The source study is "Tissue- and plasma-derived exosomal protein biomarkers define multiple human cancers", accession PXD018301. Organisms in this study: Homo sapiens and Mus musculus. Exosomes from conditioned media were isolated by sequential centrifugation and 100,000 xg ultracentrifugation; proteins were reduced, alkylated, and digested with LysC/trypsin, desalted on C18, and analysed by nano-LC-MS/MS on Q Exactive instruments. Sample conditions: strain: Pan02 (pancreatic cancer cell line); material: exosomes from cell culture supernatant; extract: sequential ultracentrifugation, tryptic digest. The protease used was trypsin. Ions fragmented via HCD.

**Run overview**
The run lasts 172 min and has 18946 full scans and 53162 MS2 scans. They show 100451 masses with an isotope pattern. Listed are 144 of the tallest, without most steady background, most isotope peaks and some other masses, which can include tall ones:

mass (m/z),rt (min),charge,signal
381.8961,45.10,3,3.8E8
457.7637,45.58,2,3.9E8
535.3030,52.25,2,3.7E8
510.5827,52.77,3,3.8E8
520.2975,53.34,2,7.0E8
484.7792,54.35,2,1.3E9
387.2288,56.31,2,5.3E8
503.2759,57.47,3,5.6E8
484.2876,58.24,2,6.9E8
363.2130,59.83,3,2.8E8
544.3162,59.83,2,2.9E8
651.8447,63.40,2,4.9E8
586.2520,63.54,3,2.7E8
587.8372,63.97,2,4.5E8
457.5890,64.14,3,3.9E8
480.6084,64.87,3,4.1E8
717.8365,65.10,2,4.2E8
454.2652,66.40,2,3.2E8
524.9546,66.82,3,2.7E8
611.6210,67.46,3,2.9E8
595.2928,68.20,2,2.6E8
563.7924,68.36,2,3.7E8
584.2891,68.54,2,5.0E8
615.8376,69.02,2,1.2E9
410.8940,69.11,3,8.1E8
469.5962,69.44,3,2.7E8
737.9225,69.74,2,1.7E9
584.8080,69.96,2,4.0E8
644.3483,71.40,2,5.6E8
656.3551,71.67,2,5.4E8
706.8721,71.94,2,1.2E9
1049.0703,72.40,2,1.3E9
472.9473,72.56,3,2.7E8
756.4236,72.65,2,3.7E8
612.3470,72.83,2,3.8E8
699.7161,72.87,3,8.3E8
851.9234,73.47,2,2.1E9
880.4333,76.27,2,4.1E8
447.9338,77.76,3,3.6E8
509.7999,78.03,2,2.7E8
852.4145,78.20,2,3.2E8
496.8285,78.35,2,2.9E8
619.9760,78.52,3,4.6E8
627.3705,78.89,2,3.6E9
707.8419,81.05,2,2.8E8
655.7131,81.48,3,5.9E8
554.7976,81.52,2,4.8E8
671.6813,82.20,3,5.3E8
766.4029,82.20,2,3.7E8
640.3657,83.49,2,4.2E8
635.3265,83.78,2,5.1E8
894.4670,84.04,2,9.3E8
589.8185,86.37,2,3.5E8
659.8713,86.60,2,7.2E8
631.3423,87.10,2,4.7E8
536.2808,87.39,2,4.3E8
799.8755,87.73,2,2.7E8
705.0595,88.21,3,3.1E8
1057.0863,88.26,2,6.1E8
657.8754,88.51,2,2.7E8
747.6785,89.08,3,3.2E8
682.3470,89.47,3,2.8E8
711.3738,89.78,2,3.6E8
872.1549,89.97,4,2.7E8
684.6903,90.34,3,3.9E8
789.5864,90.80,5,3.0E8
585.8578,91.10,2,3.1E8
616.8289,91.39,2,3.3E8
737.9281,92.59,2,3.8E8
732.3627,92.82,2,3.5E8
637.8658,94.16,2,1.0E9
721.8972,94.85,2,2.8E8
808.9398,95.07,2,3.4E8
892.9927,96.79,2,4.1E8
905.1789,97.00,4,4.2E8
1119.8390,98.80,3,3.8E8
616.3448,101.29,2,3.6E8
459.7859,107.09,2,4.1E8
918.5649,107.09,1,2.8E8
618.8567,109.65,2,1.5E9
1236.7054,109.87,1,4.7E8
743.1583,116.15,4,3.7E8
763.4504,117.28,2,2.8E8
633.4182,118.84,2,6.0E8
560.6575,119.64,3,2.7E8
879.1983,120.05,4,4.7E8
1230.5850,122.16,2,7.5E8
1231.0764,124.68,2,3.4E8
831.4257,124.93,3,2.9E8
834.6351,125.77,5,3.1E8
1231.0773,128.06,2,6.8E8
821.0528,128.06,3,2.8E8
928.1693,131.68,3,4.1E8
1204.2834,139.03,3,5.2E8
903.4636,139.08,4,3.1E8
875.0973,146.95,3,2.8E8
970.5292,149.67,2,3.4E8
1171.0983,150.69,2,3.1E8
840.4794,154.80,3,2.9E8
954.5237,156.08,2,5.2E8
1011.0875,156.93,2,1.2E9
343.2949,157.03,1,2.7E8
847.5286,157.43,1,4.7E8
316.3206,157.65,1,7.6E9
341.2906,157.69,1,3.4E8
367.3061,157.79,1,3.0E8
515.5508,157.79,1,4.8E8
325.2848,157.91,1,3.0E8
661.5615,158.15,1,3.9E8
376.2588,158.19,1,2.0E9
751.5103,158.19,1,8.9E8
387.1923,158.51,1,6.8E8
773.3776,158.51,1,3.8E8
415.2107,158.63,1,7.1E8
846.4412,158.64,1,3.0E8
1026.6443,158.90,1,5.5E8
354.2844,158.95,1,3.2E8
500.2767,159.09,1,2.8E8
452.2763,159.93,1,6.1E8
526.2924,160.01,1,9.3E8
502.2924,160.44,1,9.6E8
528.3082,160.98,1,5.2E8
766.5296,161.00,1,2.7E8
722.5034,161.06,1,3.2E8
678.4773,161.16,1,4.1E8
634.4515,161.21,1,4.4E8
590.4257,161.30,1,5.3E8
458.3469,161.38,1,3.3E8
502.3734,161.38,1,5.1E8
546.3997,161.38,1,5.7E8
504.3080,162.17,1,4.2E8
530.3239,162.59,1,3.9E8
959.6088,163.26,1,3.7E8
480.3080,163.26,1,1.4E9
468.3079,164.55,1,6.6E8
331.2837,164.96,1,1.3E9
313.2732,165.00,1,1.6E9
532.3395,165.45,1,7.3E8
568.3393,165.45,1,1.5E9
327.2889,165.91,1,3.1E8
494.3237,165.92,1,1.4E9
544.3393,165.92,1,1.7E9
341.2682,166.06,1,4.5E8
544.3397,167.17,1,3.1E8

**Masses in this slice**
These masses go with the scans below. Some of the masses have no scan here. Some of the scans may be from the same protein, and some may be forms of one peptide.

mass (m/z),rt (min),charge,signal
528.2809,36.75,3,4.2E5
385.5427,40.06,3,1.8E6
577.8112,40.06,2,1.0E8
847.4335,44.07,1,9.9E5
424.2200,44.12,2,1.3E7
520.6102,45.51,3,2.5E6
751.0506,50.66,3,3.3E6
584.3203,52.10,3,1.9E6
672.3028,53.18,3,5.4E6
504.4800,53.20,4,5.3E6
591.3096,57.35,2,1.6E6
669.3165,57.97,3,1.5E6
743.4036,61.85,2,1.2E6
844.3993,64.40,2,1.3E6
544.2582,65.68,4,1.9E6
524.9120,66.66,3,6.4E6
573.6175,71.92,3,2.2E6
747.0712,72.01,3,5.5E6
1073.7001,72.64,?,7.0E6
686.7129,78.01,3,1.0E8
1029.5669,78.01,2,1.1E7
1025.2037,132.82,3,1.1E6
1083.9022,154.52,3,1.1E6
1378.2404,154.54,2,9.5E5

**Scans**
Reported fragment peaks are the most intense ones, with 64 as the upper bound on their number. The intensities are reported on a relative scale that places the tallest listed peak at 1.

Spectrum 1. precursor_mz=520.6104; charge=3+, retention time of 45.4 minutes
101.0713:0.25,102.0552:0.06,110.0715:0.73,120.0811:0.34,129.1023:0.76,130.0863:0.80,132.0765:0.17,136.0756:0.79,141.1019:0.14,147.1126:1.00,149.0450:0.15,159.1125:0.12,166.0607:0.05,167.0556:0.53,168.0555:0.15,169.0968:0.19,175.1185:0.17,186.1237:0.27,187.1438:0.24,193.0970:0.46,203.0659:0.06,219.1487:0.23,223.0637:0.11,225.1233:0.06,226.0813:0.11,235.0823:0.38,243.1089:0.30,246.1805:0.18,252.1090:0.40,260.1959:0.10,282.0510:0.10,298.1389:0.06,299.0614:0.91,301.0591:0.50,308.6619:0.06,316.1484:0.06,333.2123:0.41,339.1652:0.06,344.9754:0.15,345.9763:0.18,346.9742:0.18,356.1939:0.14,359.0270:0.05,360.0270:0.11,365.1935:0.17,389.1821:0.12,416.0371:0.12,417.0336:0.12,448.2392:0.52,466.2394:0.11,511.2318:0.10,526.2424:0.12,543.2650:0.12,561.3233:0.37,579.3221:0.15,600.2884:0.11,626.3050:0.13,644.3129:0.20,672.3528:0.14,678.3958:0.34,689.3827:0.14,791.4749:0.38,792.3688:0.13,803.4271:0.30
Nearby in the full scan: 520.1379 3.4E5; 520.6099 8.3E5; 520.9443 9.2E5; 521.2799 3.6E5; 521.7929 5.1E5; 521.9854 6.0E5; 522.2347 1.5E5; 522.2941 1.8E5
Fragment assignments: 147.1126 = y(1), 246.1805 = y(2), 333.2123 = y(3), 448.2392 = y(4), 561.3233 = y(5), 689.3827 = y(6), 803.4271 = y(7), 543.2650 = b(4), 644.3129 = b(5), 129.1023 = y(1)-H2O, 130.0863 = y(1)-NH3, 672.3528 = y(6)-NH3, 389.1821 = b(3)-NH3, 526.2424 = b(4)-NH3, 626.3050 = b(5)-H2O, 298.1389 = int IDS-H2O, 316.1484 = int IDS, 356.1939 = int LNQ, 466.2394 = int HTLN, 101.0713 = imm(Q), 110.0715 = imm(H), 136.0756 = imm(Y)
Peptide call: [+57.0215]-GYKHTLNQIDSVK
Conf.: 0.45
Runners-up: GYK[+57.0215]HTLNQIDSVK - 0.15; GYKH[+57.0215]TLNQIDSVK - 0.15
The peaks do not settle the modification site.
From: Alpha-2-HS-glycoprotein (AHSG, P12763, Bos taurus), a common contaminant, if the peptide is right

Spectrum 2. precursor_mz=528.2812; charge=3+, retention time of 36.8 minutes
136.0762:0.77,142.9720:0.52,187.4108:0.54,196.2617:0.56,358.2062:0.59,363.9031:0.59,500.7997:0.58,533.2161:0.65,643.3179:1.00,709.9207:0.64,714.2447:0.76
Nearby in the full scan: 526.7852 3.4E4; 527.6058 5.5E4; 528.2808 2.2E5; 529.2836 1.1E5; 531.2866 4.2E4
Fragment assignments: 643.3179 = y(5)
Peptide call: APKISMPDVDLHMK with an M+1 precursor
Conf.: 0.30
Runners-up: n/a
From: AHNAK nucleoprotein (Ahnak, E9Q616), if the peptide is right

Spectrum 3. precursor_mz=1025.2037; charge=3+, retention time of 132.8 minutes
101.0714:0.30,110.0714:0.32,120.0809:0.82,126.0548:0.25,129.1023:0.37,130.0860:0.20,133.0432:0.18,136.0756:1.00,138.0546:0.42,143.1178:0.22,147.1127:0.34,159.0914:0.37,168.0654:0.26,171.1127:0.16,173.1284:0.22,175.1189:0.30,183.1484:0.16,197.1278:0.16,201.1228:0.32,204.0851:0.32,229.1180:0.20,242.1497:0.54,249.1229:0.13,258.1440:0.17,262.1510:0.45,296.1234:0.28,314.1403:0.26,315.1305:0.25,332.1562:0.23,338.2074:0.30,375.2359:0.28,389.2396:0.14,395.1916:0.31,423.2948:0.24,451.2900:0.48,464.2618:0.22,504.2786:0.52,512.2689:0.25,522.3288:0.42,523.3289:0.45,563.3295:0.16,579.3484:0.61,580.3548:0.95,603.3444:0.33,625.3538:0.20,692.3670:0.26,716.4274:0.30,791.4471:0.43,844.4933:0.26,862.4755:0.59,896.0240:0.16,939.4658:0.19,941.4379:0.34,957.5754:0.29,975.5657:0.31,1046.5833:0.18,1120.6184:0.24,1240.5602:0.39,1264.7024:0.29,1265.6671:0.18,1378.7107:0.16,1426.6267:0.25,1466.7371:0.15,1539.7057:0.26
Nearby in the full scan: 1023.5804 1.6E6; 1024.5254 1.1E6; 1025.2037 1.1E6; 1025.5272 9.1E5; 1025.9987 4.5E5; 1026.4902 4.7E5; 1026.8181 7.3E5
Fragment assignments: 175.1189 = y(1), 262.1510 = y(2), 375.2359 = y(3), 504.2786 = y(4), 603.3444 = y(5), 716.4274 = y(6), 844.4933 = y(7), 957.5754 = y(8), 1120.6184 = y(9), 1264.7024 = y(11), 1378.7107 = y(12), 464.2618 = b(4), 563.3295 = b(5), 692.3670 = b(6), 791.4471 = b(7), 862.4755 = b(8), 975.5657 = b(9), 1046.5833 = b(10), 315.1305 = int NAE, 101.0714 = imm(Q), 110.0714 = imm(H), 120.0809 = imm(F), 136.0756 = imm(Y)
Peptide call: VVH[+57.0215]AVEVALATFNAESNGSYLQLVEISR
Conf.: 0.40
Runners-up: [+57.0215]-VVHAVEVALATFNAESNGSYLQLVEISR - 0.30
The peaks do not settle the modification site.
From: Alpha-2-HS-glycoprotein (AHSG, P12763, Bos taurus), a common contaminant, if the peptide is right

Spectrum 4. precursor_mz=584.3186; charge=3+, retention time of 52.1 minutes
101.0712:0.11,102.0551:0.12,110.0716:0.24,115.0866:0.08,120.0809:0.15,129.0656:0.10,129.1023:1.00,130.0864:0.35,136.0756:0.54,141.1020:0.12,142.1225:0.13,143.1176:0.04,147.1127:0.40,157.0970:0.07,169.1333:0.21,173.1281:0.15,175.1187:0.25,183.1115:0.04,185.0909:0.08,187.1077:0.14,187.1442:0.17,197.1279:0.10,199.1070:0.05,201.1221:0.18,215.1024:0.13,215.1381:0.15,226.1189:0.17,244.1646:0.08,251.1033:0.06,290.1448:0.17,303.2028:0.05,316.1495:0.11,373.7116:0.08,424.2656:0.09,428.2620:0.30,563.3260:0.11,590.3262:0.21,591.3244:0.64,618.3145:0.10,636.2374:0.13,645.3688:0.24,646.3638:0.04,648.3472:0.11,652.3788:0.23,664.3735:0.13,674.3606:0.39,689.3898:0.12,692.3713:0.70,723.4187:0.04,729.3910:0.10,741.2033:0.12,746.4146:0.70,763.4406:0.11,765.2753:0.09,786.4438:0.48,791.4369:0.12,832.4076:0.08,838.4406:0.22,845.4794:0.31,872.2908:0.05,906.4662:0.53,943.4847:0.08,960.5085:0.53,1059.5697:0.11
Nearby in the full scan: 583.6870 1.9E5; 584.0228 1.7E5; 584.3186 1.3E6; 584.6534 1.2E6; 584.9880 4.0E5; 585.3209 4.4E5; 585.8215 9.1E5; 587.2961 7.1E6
Fragment assignments: 147.1127 = y(1), 303.2028 = y(3), 645.3688 = y(6), 746.4146 = y(7), 373.7116 = y(7)++, 845.4794 = y(8), 960.5085 = y(9), 1059.5697 = y(10), 428.2620 = b(4), 591.3244 = b(5), 692.3713 = b(6), 791.4369 = b(7), 906.4662 = b(8), 129.1023 = y(1)-H2O, 130.0864 = y(1)-NH3, 729.3910 = y(7)-NH3, 943.4847 = y(9)-NH3, 120.0809 = b(2)-NH3++, 674.3606 = b(6)-H2O, 563.3260 = a(5), 664.3735 = a(6), 763.4406 = a(7), 157.0970 = int GV, 173.1281 = int VT-CO, 183.1115 = int VT-H2O, 187.1077 = int VD-CO, 201.1221 = int VT, 215.1024 = int VD, 316.1495 = int TVD, 102.0551 = imm(E), 136.0756 = imm(Y)
Peptide call: RVTAYTVDVTGREGVK
Conf.: 0.99
Runners-up: n/a
From: AHNAK nucleoprotein (Ahnak, E9Q616)

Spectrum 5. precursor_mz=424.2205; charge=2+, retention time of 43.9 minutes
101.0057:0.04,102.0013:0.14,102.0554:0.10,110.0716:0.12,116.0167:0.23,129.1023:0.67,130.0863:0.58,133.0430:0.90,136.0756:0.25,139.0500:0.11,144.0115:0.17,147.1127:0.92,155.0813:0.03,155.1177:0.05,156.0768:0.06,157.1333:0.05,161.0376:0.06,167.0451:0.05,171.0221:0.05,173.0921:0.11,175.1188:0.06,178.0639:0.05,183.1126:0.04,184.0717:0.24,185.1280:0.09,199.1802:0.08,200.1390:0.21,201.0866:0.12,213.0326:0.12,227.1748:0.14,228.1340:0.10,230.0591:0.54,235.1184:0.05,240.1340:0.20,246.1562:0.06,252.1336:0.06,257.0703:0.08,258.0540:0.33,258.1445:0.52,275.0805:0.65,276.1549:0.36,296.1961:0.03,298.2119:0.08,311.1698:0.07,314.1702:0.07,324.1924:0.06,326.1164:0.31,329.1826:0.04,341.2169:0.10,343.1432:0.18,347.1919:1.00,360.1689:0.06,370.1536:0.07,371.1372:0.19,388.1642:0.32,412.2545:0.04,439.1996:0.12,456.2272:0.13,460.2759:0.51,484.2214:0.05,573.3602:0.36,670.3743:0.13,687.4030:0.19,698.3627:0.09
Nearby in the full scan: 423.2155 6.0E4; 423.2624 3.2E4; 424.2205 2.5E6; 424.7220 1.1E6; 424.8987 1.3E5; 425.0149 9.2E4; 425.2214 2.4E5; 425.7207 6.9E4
Fragment assignments: 147.1127 = y(1), 276.1549 = y(2), 347.1919 = y(3), 460.2759 = y(4), 573.3602 = y(5), 687.4030 = y(6), 275.0805 = b(2), 388.1642 = b(3), 129.1023 = y(1)-H2O, 130.0863 = y(1)-NH3, 258.1445 = y(2)-H2O, 329.1826 = y(3)-H2O, 670.3743 = y(6)-NH3, 257.0703 = b(2)-H2O, 258.0540 = b(2)-NH3, 370.1536 = b(3)-H2O, 371.1372 = b(3)-NH3, 484.2214 = b(4)-NH3, 133.0430 = a(1), 360.1689 = a(3), 157.1333 = int LA-CO, 173.0921 = int AE-CO, 185.1280 = int LA, 199.1802 = int LL-CO, 200.1390 = int NL-CO, 201.0866 = int AE, 227.1748 = int LL, 228.1340 = int NL, 298.2119 = int LLA, 314.1702 = int LAE, 341.2169 = int NLL, 412.2545 = int NLLA, 102.0554 = imm(E)
Peptide call: C[+57.0215]NLLAEK
Conf.: 0.99
Runners-up: n/a
From: Alpha-2-HS-glycoprotein (AHSG, P12763, Bos taurus), a common contaminant

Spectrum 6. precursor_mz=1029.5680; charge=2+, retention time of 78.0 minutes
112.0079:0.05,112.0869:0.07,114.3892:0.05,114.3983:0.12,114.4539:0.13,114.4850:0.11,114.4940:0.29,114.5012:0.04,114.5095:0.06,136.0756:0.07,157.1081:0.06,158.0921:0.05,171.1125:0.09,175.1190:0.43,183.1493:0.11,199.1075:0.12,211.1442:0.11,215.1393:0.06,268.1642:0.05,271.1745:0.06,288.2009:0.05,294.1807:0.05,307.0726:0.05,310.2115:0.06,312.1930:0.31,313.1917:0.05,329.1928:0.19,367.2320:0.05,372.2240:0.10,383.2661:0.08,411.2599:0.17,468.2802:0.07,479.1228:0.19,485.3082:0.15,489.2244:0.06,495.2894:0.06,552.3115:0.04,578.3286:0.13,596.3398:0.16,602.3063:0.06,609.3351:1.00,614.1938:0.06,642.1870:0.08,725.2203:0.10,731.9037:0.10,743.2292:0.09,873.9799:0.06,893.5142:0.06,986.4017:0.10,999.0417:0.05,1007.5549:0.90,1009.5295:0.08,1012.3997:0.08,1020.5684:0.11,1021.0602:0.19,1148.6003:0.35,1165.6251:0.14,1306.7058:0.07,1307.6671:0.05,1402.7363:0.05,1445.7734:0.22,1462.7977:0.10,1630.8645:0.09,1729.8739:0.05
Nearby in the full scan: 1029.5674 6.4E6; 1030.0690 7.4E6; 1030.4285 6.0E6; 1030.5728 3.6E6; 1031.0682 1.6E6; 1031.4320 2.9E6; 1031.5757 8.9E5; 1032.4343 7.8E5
Fragment assignments: 175.1190 = y(1), 329.1928 = y(3), 489.2244 = y(4), 602.3063 = y(5), 1165.6251 = y(11), 1462.7977 = y(14), 731.9037 = y(14)++, 873.9799 = y(17)++, 199.1075 = b(2), 312.1930 = b(3), 411.2599 = b(4), 468.2802 = b(5), 596.3398 = b(6), 893.5142 = b(9), 157.1081 = y(1)-H2O, 158.0921 = y(1)-NH3, 1148.6003 = y(11)-NH3, 1445.7734 = y(14)-NH3, 1630.8645 = y(16)-NH3, 294.1807 = b(3)-H2O, 578.3286 = b(6)-H2O, 171.1125 = a(2), 383.2661 = a(4), 1020.5684 = p-H2O++, 1021.0602 = p-NH3++, 268.1642 = int IPG, 310.2115 = int PIV, 367.2320 = int PIVG, 495.2894 = int PIVGQ, 112.0869 = imm(R-NH3)
Peptide call: TPIVGQPSIPGGPVRLC[+57.0215]PGR
Conf.: 0.99
Runners-up: n/a
From: Alpha-2-HS-glycoprotein (AHSG, P12763, Bos taurus), a common contaminant

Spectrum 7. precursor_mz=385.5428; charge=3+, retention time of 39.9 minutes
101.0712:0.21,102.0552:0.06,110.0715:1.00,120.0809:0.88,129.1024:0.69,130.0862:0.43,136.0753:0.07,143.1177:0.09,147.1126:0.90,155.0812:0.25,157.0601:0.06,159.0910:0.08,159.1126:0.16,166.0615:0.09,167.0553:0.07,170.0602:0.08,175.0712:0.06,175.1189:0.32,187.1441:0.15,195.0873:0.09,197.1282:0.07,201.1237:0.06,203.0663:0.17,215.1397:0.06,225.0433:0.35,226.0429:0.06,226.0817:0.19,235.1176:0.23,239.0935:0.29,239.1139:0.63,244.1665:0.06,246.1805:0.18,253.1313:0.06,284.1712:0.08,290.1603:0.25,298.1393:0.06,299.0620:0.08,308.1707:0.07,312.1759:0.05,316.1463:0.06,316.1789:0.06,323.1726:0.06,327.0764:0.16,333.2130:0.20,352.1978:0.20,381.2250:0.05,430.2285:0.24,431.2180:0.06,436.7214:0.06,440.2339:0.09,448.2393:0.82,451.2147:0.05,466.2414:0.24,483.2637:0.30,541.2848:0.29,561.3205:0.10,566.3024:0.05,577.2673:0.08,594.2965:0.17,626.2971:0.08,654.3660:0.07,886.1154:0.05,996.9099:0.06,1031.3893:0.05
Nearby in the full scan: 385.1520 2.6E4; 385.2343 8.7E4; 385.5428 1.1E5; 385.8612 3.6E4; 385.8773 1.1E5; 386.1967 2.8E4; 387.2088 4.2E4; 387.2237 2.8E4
Fragment assignments: 147.1126 = y(1), 246.1805 = y(2), 333.2130 = y(3), 448.2393 = y(4), 561.3205 = y(5), 239.1139 = b(2), 352.1978 = b(3), 466.2414 = b(4), 594.2965 = b(5), 129.1024 = y(1)-H2O, 130.0862 = y(1)-NH3, 430.2285 = y(4)-H2O, 431.2180 = y(4)-NH3, 577.2673 = b(5)-NH3, 566.3024 = a(5), 175.0712 = int DS-CO, 187.1441 = int TL-CO, 197.1282 = int TL-H2O, 203.0663 = int DS, 215.1397 = int TL, 101.0712 = imm(Q), 110.0715 = imm(H)
Peptide call: HTLNQIDSVK
Conf.: 0.99
Runners-up: n/a
From: Alpha-2-HS-glycoprotein (AHSG, P12763, Bos taurus), a common contaminant

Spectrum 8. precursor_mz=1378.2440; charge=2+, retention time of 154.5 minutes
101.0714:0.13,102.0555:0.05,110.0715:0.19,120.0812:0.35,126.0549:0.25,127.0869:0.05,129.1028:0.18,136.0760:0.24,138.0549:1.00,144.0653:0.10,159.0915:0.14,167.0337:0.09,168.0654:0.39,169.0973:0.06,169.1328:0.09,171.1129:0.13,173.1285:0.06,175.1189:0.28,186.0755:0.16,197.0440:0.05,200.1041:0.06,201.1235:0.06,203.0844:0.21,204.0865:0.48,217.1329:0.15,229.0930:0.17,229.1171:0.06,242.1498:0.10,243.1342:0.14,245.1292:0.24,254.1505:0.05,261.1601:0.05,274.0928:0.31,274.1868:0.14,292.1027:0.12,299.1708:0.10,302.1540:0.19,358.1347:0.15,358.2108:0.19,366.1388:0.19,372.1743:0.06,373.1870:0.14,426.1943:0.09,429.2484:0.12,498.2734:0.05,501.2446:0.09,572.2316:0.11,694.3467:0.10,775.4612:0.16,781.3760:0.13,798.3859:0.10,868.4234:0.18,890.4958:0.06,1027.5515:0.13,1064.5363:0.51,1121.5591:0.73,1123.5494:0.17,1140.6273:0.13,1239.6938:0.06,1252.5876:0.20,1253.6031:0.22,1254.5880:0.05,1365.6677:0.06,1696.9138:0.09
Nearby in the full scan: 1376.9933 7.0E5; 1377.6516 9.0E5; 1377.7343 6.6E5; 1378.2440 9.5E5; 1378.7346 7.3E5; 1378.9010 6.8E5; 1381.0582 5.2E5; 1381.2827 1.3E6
Fragment assignments: 175.1189 = y(1), 775.4612 = y(7), 890.4958 = y(8), 1027.5515 = y(9), 1140.6273 = y(10), 1239.6938 = y(11), 1696.9138 = y(15), 229.0930 = b(2), 358.1347 = b(3), 572.2316 = b(5), 798.3859 = b(7), 245.1292 = y(2)-NH3, 358.2108 = y(3)-NH3, 781.3760 = b(7)-NH3, 101.0714 = imm(Q), 102.0555 = imm(E), 110.0715 = imm(H), 120.0812 = imm(F)
Peptide call: NNEVDLLFLSELQVLHDISSLLSR with an M+1 precursor
Conf.: 0.90
Runners-up: n/a
From: Renin receptor (Atp6ap2, Q9CYN9)

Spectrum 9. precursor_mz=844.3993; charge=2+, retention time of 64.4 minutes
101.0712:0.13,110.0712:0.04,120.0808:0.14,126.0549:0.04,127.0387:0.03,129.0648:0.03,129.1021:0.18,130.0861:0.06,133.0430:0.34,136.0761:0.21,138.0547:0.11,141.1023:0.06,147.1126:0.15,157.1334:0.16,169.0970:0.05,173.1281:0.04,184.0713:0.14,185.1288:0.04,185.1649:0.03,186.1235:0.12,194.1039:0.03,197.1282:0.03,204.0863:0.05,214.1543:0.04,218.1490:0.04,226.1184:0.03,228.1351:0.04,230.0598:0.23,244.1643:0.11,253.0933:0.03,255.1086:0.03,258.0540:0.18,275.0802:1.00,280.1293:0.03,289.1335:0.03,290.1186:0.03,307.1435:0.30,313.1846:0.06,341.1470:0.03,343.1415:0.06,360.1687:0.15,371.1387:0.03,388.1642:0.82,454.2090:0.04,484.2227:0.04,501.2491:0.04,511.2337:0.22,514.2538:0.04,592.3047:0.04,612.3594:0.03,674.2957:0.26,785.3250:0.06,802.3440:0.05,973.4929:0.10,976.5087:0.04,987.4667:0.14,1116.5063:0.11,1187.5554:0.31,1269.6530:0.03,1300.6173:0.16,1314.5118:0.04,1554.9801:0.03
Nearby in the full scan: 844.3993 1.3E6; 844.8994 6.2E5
Compared with scan 5, the neutral mass is about 840.36 Da heavier. Shared peaks include that scan's b(2), b(3) and y(1). Moved by the same mass: that scan's y(2) to 1116.5063 (y(8) here), y(3) to 1187.5554 (y(9) here), y(4) to 1300.6173 (y(10) here).
Fragment assignments: 147.1126 = y(1), 307.1435 = y(2), 454.2090 = y(3), 511.2337 = y(4), 674.2957 = y(5), 802.3440 = y(6), 987.4667 = y(7), 1116.5063 = y(8), 1187.5554 = y(9), 1300.6173 = y(10), 275.0802 = b(2), 388.1642 = b(3), 501.2491 = b(4), 129.1021 = y(1)-H2O, 130.0861 = y(1)-NH3, 289.1335 = y(2)-H2O, 290.1186 = y(2)-NH3, 785.3250 = y(6)-NH3, 258.0540 = b(2)-NH3, 371.1387 = b(3)-NH3, 484.2227 = b(4)-NH3, 133.0430 = a(1), 360.1687 = a(3), 157.1334 = int LA-CO, 185.1288 = int LA, 228.1351 = int NL, 101.0712 = imm(Q), 120.0808 = imm(F), 136.0761 = imm(Y)
Peptide call: C[+57.0215]NLLAEK[+57.0215]QYGFC[+57.0215]K
Conf.: 0.75
Runners-up: n/a
From: Alpha-2-HS-glycoprotein (AHSG, P12763, Bos taurus), a common contaminant, if the peptide is right

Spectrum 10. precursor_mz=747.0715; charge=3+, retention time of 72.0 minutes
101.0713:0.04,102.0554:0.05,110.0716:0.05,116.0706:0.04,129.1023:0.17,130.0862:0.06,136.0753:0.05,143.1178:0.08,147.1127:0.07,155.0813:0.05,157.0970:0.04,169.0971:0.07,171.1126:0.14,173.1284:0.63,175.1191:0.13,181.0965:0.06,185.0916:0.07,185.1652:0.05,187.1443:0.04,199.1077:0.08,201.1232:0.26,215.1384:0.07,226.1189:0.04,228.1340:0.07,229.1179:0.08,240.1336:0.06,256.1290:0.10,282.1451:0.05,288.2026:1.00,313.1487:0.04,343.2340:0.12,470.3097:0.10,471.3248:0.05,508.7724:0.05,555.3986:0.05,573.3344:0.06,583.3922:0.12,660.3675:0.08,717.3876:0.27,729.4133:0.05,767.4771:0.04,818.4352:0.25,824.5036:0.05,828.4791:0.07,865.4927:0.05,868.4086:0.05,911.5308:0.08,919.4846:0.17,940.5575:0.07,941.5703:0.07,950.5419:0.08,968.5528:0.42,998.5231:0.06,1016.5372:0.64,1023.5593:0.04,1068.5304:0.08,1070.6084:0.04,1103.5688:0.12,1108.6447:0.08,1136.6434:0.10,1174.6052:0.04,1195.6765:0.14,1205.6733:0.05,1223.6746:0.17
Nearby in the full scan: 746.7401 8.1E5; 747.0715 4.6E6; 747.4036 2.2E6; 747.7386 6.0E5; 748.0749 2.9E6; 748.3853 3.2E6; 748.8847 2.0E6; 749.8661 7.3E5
Fragment assignments: 175.1191 = y(1), 288.2026 = y(2), 573.3344 = y(5), 660.3675 = y(6), 717.3876 = y(7), 818.4352 = y(8), 919.4846 = y(9), 1016.5372 = y(10), 508.7724 = y(10)++, 1103.5688 = y(11), 1174.6052 = y(12), 201.1232 = b(2), 470.3097 = b(4), 583.3922 = b(5), 767.4771 = b(7), 824.5036 = b(8), 911.5308 = b(9), 968.5528 = b(10), 1136.6434 = b(12), 1223.6746 = b(13), 998.5231 = y(10)-H2O, 950.5419 = b(10)-H2O, 1205.6733 = b(13)-H2O, 173.1284 = a(2), 555.3986 = a(5), 940.5575 = a(10), 1108.6447 = a(12), 1195.6765 = a(13), 143.1178 = int AV-CO, 155.0813 = int GP, 157.0970 = int PS-CO, 169.0971 = int PA, 171.1126 = int AV, 181.0965 = int PT-H2O, 185.0916 = int PS, 199.1077 = int PT, 226.1189 = int GPA, 229.1179 = int DI, 256.1290 = int PAS, 313.1487 = int SGPA
Peptide call: TVIRLPSGSGPASPTTGSAVDIR
Conf.: 0.99
Runners-up: n/a
From: AHNAK nucleoprotein (Ahnak, E9Q616)

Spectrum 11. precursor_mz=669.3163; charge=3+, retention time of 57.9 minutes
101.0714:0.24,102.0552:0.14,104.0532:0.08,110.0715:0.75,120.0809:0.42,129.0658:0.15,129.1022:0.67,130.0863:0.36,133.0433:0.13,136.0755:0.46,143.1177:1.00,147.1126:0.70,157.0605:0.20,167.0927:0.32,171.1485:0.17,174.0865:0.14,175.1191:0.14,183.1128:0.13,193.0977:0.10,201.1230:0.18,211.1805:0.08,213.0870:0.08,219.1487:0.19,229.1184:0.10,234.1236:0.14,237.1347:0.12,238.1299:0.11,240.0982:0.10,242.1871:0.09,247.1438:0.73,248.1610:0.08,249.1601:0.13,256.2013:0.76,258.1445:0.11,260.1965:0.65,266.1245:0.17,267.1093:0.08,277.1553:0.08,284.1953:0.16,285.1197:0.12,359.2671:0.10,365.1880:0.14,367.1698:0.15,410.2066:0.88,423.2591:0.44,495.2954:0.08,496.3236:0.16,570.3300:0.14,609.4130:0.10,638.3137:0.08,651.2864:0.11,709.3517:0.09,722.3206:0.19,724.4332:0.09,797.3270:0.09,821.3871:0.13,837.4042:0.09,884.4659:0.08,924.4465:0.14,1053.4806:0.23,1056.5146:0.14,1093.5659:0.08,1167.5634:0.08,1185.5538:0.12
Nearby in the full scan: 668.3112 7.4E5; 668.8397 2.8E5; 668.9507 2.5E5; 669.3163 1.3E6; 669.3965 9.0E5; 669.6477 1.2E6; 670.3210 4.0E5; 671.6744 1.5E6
Fragment assignments: 147.1126 = y(1), 260.1965 = y(2), 359.2671 = y(3), 496.3236 = y(4), 609.4130 = y(5), 724.4332 = y(6), 884.4659 = y(7), 1056.5146 = y(9), 1185.5538 = y(10), 157.0605 = b(1), 285.1197 = b(2), 651.2864 = b(5), 722.3206 = b(6), 821.3871 = b(7), 129.1022 = y(1)-H2O, 130.0863 = y(1)-NH3, 242.1871 = y(2)-H2O, 267.1093 = b(2)-H2O, 129.0658 = a(1), 367.1698 = int TQH, 101.0714 = imm(Q), 102.0552 = imm(E), 110.0715 = imm(H), 133.0433 = imm(C(cam))
Peptide call: [+27.9949]-QQTQHAVEGDC[+57.0215]DIHVLK
Conf.: 0.90
Runners-up: n/a
From: Alpha-2-HS-glycoprotein (AHSG, P12763, Bos taurus), a common contaminant

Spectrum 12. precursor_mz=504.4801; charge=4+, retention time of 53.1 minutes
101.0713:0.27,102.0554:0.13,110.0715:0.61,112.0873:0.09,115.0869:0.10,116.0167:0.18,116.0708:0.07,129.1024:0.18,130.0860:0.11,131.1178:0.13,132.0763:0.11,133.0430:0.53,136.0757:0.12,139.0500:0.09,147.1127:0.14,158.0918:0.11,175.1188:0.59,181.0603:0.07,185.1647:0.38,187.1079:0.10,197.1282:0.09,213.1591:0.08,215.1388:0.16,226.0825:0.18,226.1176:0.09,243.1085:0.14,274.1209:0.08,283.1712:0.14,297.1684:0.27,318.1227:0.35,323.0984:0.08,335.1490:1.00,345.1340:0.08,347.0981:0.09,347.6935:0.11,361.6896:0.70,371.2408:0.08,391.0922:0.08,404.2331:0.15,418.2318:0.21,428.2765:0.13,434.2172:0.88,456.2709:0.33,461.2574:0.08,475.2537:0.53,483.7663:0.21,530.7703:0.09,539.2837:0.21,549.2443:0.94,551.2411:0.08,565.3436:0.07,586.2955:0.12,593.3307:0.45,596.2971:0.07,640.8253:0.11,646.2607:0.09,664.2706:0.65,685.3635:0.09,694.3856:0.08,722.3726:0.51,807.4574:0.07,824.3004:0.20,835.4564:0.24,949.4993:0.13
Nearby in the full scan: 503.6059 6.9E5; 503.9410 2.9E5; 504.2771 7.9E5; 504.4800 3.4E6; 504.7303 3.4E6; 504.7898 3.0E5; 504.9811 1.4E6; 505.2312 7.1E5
Fragment assignments: 175.1188 = y(1), 335.1490 = y(2), 434.2172 = y(3), 549.2443 = y(4), 664.2706 = y(5), 824.3004 = y(6), 456.2709 = b(3), 593.3307 = b(4), 297.1684 = b(4)++, 722.3726 = b(5), 361.6896 = b(5)++, 835.4564 = b(6), 418.2318 = b(6)++, 949.4993 = b(7), 475.2537 = b(7)++, 539.2837 = b(8)++, 158.0918 = y(1)-NH3, 318.1227 = y(2)-NH3, 646.2607 = y(5)-H2O, 530.7703 = b(8)-NH3++, 428.2765 = a(3), 807.4574 = a(6), 243.1085 = int NQ, 391.0922 = int C[+57.0215]DD, 101.0713 = imm(Q), 102.0554 = imm(E), 110.0715 = imm(H), 112.0873 = imm(R-NH3), 133.0430 = imm(C(cam))
Peptide call: RWLHEINQNC[+57.0215]DDVC[+57.0215]R
Conf.: 0.99
Runners-up: n/a
From: Ras-related protein Rab-35 (Rab35, Q6PHN9)

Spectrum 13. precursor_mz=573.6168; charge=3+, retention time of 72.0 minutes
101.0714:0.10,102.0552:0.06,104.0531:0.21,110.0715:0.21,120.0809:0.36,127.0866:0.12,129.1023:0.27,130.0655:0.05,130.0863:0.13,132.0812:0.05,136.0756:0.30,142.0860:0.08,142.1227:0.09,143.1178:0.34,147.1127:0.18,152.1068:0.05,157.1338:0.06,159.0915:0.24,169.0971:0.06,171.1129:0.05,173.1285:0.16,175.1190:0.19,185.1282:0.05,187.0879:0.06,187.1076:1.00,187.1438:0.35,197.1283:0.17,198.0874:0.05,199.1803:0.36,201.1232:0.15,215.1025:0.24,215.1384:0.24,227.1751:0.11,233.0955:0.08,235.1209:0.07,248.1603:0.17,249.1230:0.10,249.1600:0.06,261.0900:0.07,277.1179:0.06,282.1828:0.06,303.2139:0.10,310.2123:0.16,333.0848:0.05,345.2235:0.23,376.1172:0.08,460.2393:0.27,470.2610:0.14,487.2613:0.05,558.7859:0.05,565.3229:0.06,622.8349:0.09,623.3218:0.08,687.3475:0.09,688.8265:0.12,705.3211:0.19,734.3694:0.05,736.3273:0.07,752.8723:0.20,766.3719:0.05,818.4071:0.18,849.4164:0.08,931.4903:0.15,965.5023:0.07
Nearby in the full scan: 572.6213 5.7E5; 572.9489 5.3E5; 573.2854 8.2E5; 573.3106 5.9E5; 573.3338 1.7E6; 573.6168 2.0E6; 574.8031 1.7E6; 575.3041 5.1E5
Fragment assignments: 147.1127 = y(1), 303.2139 = y(2), 931.4903 = y(7), 565.3229 = y(9)++, 622.8349 = y(10)++, 687.3475 = y(11)++, 752.8723 = y(12)++, 215.1025 = b(2), 129.1023 = y(1)-H2O, 130.0863 = y(1)-NH3, 187.1076 = a(2), 376.1172 = int MED, 102.0552 = imm(E), 104.0531 = imm(M)
Peptide call: DVMEDVVEDRLDRK
Conf.: 0.99
Runners-up: n/a
From: Syntaxin-binding protein 2 (Stxbp2, Q64324)

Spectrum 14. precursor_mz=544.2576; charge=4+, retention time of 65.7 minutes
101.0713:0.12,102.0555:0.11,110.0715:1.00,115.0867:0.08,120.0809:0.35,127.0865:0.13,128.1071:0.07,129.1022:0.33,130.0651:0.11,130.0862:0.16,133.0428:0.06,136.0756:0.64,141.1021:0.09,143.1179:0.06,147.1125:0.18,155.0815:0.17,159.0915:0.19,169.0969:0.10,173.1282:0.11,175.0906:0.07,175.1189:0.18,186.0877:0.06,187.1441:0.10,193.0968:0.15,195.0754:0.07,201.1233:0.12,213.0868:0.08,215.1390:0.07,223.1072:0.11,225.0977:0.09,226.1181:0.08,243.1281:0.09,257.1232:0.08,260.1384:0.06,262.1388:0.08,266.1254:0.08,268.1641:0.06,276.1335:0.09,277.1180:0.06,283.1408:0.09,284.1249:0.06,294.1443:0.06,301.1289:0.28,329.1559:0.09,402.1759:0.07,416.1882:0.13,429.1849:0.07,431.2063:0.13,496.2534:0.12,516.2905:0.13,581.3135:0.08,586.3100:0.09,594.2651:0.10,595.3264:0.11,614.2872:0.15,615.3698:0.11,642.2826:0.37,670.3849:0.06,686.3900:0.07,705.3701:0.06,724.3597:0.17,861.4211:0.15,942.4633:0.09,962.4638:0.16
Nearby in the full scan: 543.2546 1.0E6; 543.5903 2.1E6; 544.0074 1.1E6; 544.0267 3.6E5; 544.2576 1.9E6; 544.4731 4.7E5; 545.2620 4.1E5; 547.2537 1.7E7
Fragment assignments: 175.1189 = y(1), 496.2534 = y(4), 595.3264 = y(5), 724.3597 = y(6), 861.4211 = y(7), 431.2063 = y(7)++, 962.4638 = y(8), 329.1559 = b(3), 416.1882 = b(4), 257.1232 = b(5)++, 642.2826 = b(6), 614.2872 = a(6), 283.1408 = int PGQ, 284.1249 = int EPG, 101.0713 = imm(Q), 102.0555 = imm(E), 110.0715 = imm(H), 120.0809 = imm(F), 159.0915 = imm(W)
Peptide call: GDRSPEPGQTWTHEVFSSR with an M+1 precursor
Conf.: 0.99
Runners-up: n/a
From: AHNAK nucleoprotein (Ahnak, E9Q616)

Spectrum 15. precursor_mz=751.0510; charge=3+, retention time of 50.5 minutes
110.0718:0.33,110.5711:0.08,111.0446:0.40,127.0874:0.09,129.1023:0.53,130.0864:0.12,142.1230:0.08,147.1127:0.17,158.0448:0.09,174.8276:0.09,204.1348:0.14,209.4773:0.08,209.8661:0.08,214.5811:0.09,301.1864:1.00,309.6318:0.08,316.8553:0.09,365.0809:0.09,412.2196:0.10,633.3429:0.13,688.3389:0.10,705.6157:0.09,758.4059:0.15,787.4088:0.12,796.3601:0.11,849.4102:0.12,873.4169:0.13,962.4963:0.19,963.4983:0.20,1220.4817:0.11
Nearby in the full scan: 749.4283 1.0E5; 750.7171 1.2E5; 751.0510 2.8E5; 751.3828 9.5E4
Fragment assignments: 147.1127 = y(1), 204.1348 = y(2), 301.1864 = y(3), 758.4059 = y(7), 873.4169 = y(8), 633.3429 = b(5), 962.4963 = b(8), 129.1023 = y(1)-H2O, 130.0864 = y(1)-NH3, 412.2196 = y(4)-NH3, 787.4088 = b(14)-H2O++, 110.0718 = imm(H), 963.4983 = b(8) isotope
Peptide call: IPRHEVTEISNTDVETQPGK with an M+1 precursor
Conf.: 0.90
Runners-up: n/a
From: AHNAK nucleoprotein (Ahnak, E9Q616)

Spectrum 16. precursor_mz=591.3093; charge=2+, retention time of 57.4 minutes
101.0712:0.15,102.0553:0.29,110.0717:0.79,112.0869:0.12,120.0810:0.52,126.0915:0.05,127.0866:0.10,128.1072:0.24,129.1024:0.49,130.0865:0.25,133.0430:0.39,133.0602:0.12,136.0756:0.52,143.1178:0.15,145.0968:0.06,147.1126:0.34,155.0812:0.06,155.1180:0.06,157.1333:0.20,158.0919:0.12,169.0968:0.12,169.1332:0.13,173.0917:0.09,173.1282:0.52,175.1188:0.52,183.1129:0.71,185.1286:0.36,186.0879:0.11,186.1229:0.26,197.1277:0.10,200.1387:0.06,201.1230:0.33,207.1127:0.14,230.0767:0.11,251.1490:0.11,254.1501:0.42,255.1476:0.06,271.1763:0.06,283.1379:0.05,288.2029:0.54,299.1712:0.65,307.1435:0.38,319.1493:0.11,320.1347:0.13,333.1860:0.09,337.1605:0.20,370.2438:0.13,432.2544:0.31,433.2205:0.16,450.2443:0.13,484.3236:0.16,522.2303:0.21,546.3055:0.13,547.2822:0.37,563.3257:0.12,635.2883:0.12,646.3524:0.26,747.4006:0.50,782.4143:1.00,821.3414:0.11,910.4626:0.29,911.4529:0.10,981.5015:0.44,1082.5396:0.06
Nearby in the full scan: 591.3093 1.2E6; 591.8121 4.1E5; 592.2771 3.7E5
Fragment assignments: 175.1188 = y(1), 333.1860 = y(3), 432.2544 = y(4), 547.2822 = y(5), 646.3524 = y(6), 747.4006 = y(7), 910.4626 = y(8), 981.5015 = y(9), 1082.5396 = y(10), 201.1230 = b(2), 158.0919 = y(1)-NH3, 183.1129 = b(2)-H2O, 254.1501 = b(3)-H2O, 173.1282 = a(2), 112.0869 = imm(R-NH3), 136.0756 = imm(Y)
Peptide call: VTAYTVDVTGR
Conf.: 0.99
Runners-up: n/a
From: AHNAK nucleoprotein (Ahnak, E9Q616)

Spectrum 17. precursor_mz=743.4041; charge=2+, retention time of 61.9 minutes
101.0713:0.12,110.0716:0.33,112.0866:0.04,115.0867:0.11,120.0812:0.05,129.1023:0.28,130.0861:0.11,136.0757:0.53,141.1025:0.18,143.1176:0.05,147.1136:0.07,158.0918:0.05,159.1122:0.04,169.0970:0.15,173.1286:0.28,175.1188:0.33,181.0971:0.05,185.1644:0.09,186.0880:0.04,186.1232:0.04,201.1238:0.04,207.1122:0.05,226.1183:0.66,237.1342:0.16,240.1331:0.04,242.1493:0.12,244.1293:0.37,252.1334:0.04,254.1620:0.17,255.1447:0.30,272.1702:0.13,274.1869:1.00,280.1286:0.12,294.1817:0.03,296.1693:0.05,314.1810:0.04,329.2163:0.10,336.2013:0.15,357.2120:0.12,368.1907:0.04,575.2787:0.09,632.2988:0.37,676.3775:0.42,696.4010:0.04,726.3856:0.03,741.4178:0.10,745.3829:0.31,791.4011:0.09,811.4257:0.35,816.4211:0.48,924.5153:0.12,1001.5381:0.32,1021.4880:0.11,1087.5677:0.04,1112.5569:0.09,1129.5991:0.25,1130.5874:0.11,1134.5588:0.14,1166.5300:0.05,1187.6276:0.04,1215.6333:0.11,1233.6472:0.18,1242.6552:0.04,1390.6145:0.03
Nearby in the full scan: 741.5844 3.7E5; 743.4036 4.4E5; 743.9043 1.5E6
Fragment assignments: 175.1188 = y(1), 274.1869 = y(2), 575.2787 = y(5), 632.2988 = y(6), 745.3829 = y(7), 816.4211 = y(8), 1001.5381 = y(9), 1129.5991 = y(10), 244.1293 = b(3), 357.2120 = b(4), 741.4178 = b(7), 158.0918 = y(1)-NH3, 226.1183 = b(3)-H2O, 329.2163 = a(4), 242.1493 = int IQ, 314.1810 = int QK[+57.0215], 101.0713 = imm(Q), 112.0866 = imm(R-NH3)
Peptide call: GSVIQK[+57.0215]ALGGEDVR
Conf.: 0.90
Runners-up: n/a
From: Alpha-2-HS-glycoprotein (AHSG, P12763, Bos taurus), a common contaminant

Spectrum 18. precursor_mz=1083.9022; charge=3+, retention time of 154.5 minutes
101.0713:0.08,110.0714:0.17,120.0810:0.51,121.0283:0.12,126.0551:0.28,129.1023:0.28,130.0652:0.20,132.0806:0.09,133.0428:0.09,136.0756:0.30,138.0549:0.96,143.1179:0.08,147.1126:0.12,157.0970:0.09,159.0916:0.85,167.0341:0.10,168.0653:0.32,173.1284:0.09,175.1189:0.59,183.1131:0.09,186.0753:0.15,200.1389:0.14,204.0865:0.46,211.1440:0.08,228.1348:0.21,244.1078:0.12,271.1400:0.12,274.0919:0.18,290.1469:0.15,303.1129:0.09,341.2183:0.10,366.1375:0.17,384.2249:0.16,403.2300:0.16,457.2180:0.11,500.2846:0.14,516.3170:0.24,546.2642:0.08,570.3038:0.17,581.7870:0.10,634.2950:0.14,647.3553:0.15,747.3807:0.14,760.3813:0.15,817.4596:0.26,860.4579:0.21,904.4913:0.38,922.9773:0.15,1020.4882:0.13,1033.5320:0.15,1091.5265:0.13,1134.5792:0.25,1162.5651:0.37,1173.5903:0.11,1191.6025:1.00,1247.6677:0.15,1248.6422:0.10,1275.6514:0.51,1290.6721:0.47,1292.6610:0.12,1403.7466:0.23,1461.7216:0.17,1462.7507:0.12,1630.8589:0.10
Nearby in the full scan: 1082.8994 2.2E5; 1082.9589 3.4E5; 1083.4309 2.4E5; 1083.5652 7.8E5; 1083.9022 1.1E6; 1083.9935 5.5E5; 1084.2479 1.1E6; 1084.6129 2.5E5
Fragment assignments: 175.1189 = y(1), 290.1469 = y(2), 403.2300 = y(3), 516.3170 = y(4), 647.3553 = y(5), 817.4596 = y(7), 904.4913 = y(8), 1033.5320 = y(9), 1134.5792 = y(10), 1191.6025 = y(11), 1290.6721 = y(12), 1403.7466 = y(13), 634.2950 = b(5), 747.3807 = b(6), 860.4579 = b(7), 1020.4882 = b(8), 1091.5265 = b(9), 546.2642 = b(9)++, 1162.5651 = b(10), 581.7870 = b(10)++, 1275.6514 = b(11), 1461.7216 = b(12), 922.9773 = b(16)++, 1173.5903 = y(11)-H2O, 1292.6610 = b(24)-NH3++, 129.1023 = int GV-CO, 157.0970 = int GV, 200.1389 = int NL-CO, 228.1348 = int NL, 244.1078 = int WG, 271.1400 = int GVN, 303.1129 = int C[+57.0215]AA, 341.2183 = int NLL, 384.2249 = int GVNL, 457.2180 = int WGVN, 120.0810 = imm(F), 133.0428 = imm(C(cam)), 159.0916 = imm(W)
Peptide call: RFNSEILC[+57.0215]AALWGVNLLVGTESGLMLLDR with an M+2 precursor
Conf.: 0.98
Runners-up: n/a
From: Mitogen-activated protein kinase kinase kinase kinase 4 (Map4k4, P97820)

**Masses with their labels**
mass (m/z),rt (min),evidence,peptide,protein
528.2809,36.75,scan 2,APKISMPDVDLHMK with an M+1 precursor (only a guess),"Ahnak, if the peptide is right"
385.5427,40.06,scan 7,HTLNQIDSVK,"AHSG of Bos taurus, a contaminant"
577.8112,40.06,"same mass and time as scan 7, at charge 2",HTLNQIDSVK,"AHSG of Bos taurus, a contaminant"
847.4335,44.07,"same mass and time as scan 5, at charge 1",C[+57.0215]NLLAEK,"AHSG of Bos taurus, a contaminant"
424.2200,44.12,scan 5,C[+57.0215]NLLAEK,"AHSG of Bos taurus, a contaminant"
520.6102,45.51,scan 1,[+57.0215]-GYKHTLNQIDSVK (only a guess),"AHSG of Bos taurus, a contaminant, if the peptide is right"
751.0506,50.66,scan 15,IPRHEVTEISNTDVETQPGK with an M+1 precursor,Ahnak
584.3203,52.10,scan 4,RVTAYTVDVTGREGVK,Ahnak
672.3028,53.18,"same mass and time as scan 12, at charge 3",RWLHEINQNC[+57.0215]DDVC[+57.0215]R,Rab35
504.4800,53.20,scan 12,RWLHEINQNC[+57.0215]DDVC[+57.0215]R,Rab35
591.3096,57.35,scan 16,VTAYTVDVTGR,Ahnak
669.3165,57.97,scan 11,[+27.9949]-QQTQHAVEGDC[+57.0215]DIHVLK,"AHSG of Bos taurus, a contaminant"
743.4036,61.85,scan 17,GSVIQK[+57.0215]ALGGEDVR,"AHSG of Bos taurus, a contaminant"
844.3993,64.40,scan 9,C[+57.0215]NLLAEK[+57.0215]QYGFC[+57.0215]K (uncertain),"AHSG of Bos taurus, a contaminant, if the peptide is right"
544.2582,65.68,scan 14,GDRSPEPGQTWTHEVFSSR with an M+1 precursor,Ahnak
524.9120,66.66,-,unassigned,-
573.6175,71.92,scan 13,DVMEDVVEDRLDRK,Stxbp2
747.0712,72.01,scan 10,TVIRLPSGSGPASPTTGSAVDIR,Ahnak
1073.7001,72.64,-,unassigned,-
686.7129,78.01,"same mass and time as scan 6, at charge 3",TPIVGQPSIPGGPVRLC[+57.0215]PGR,"AHSG of Bos taurus, a contaminant"
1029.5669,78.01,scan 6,TPIVGQPSIPGGPVRLC[+57.0215]PGR,"AHSG of Bos taurus, a contaminant"
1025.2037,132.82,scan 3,VVH[+57.0215]AVEVALATFNAESNGSYLQLVEISR (only a guess),"AHSG of Bos taurus, a contaminant, if the peptide is right"
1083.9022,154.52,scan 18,RFNSEILC[+57.0215]AALWGVNLLVGTESGLMLLDR with an M+2 precursor,Map4k4
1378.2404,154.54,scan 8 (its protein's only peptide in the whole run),NNEVDLLFLSELQVLHDISSLLSR with an M+1 precursor,Atp6ap2 (rests on one peptide)

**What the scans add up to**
- Scans 4, 10, 14, 15 and 16: 5 peptides of AHNAK nucleoprotein (Ahnak, E9Q616). These scans cover residues 91-109, 157-172 and 185-227 of its 5656 residues. Scan 2 may belong here too.
- Scans 5, 6, 7, 11 and 17: 5 peptides of Alpha-2-HS-glycoprotein (AHSG, P12763, Bos taurus), a common contaminant. These scans cover residues 58-67, 104-120, 219-225, 232-245 and 334-353 of its 359 residues. Scans 1, 3 and 9 may belong here too.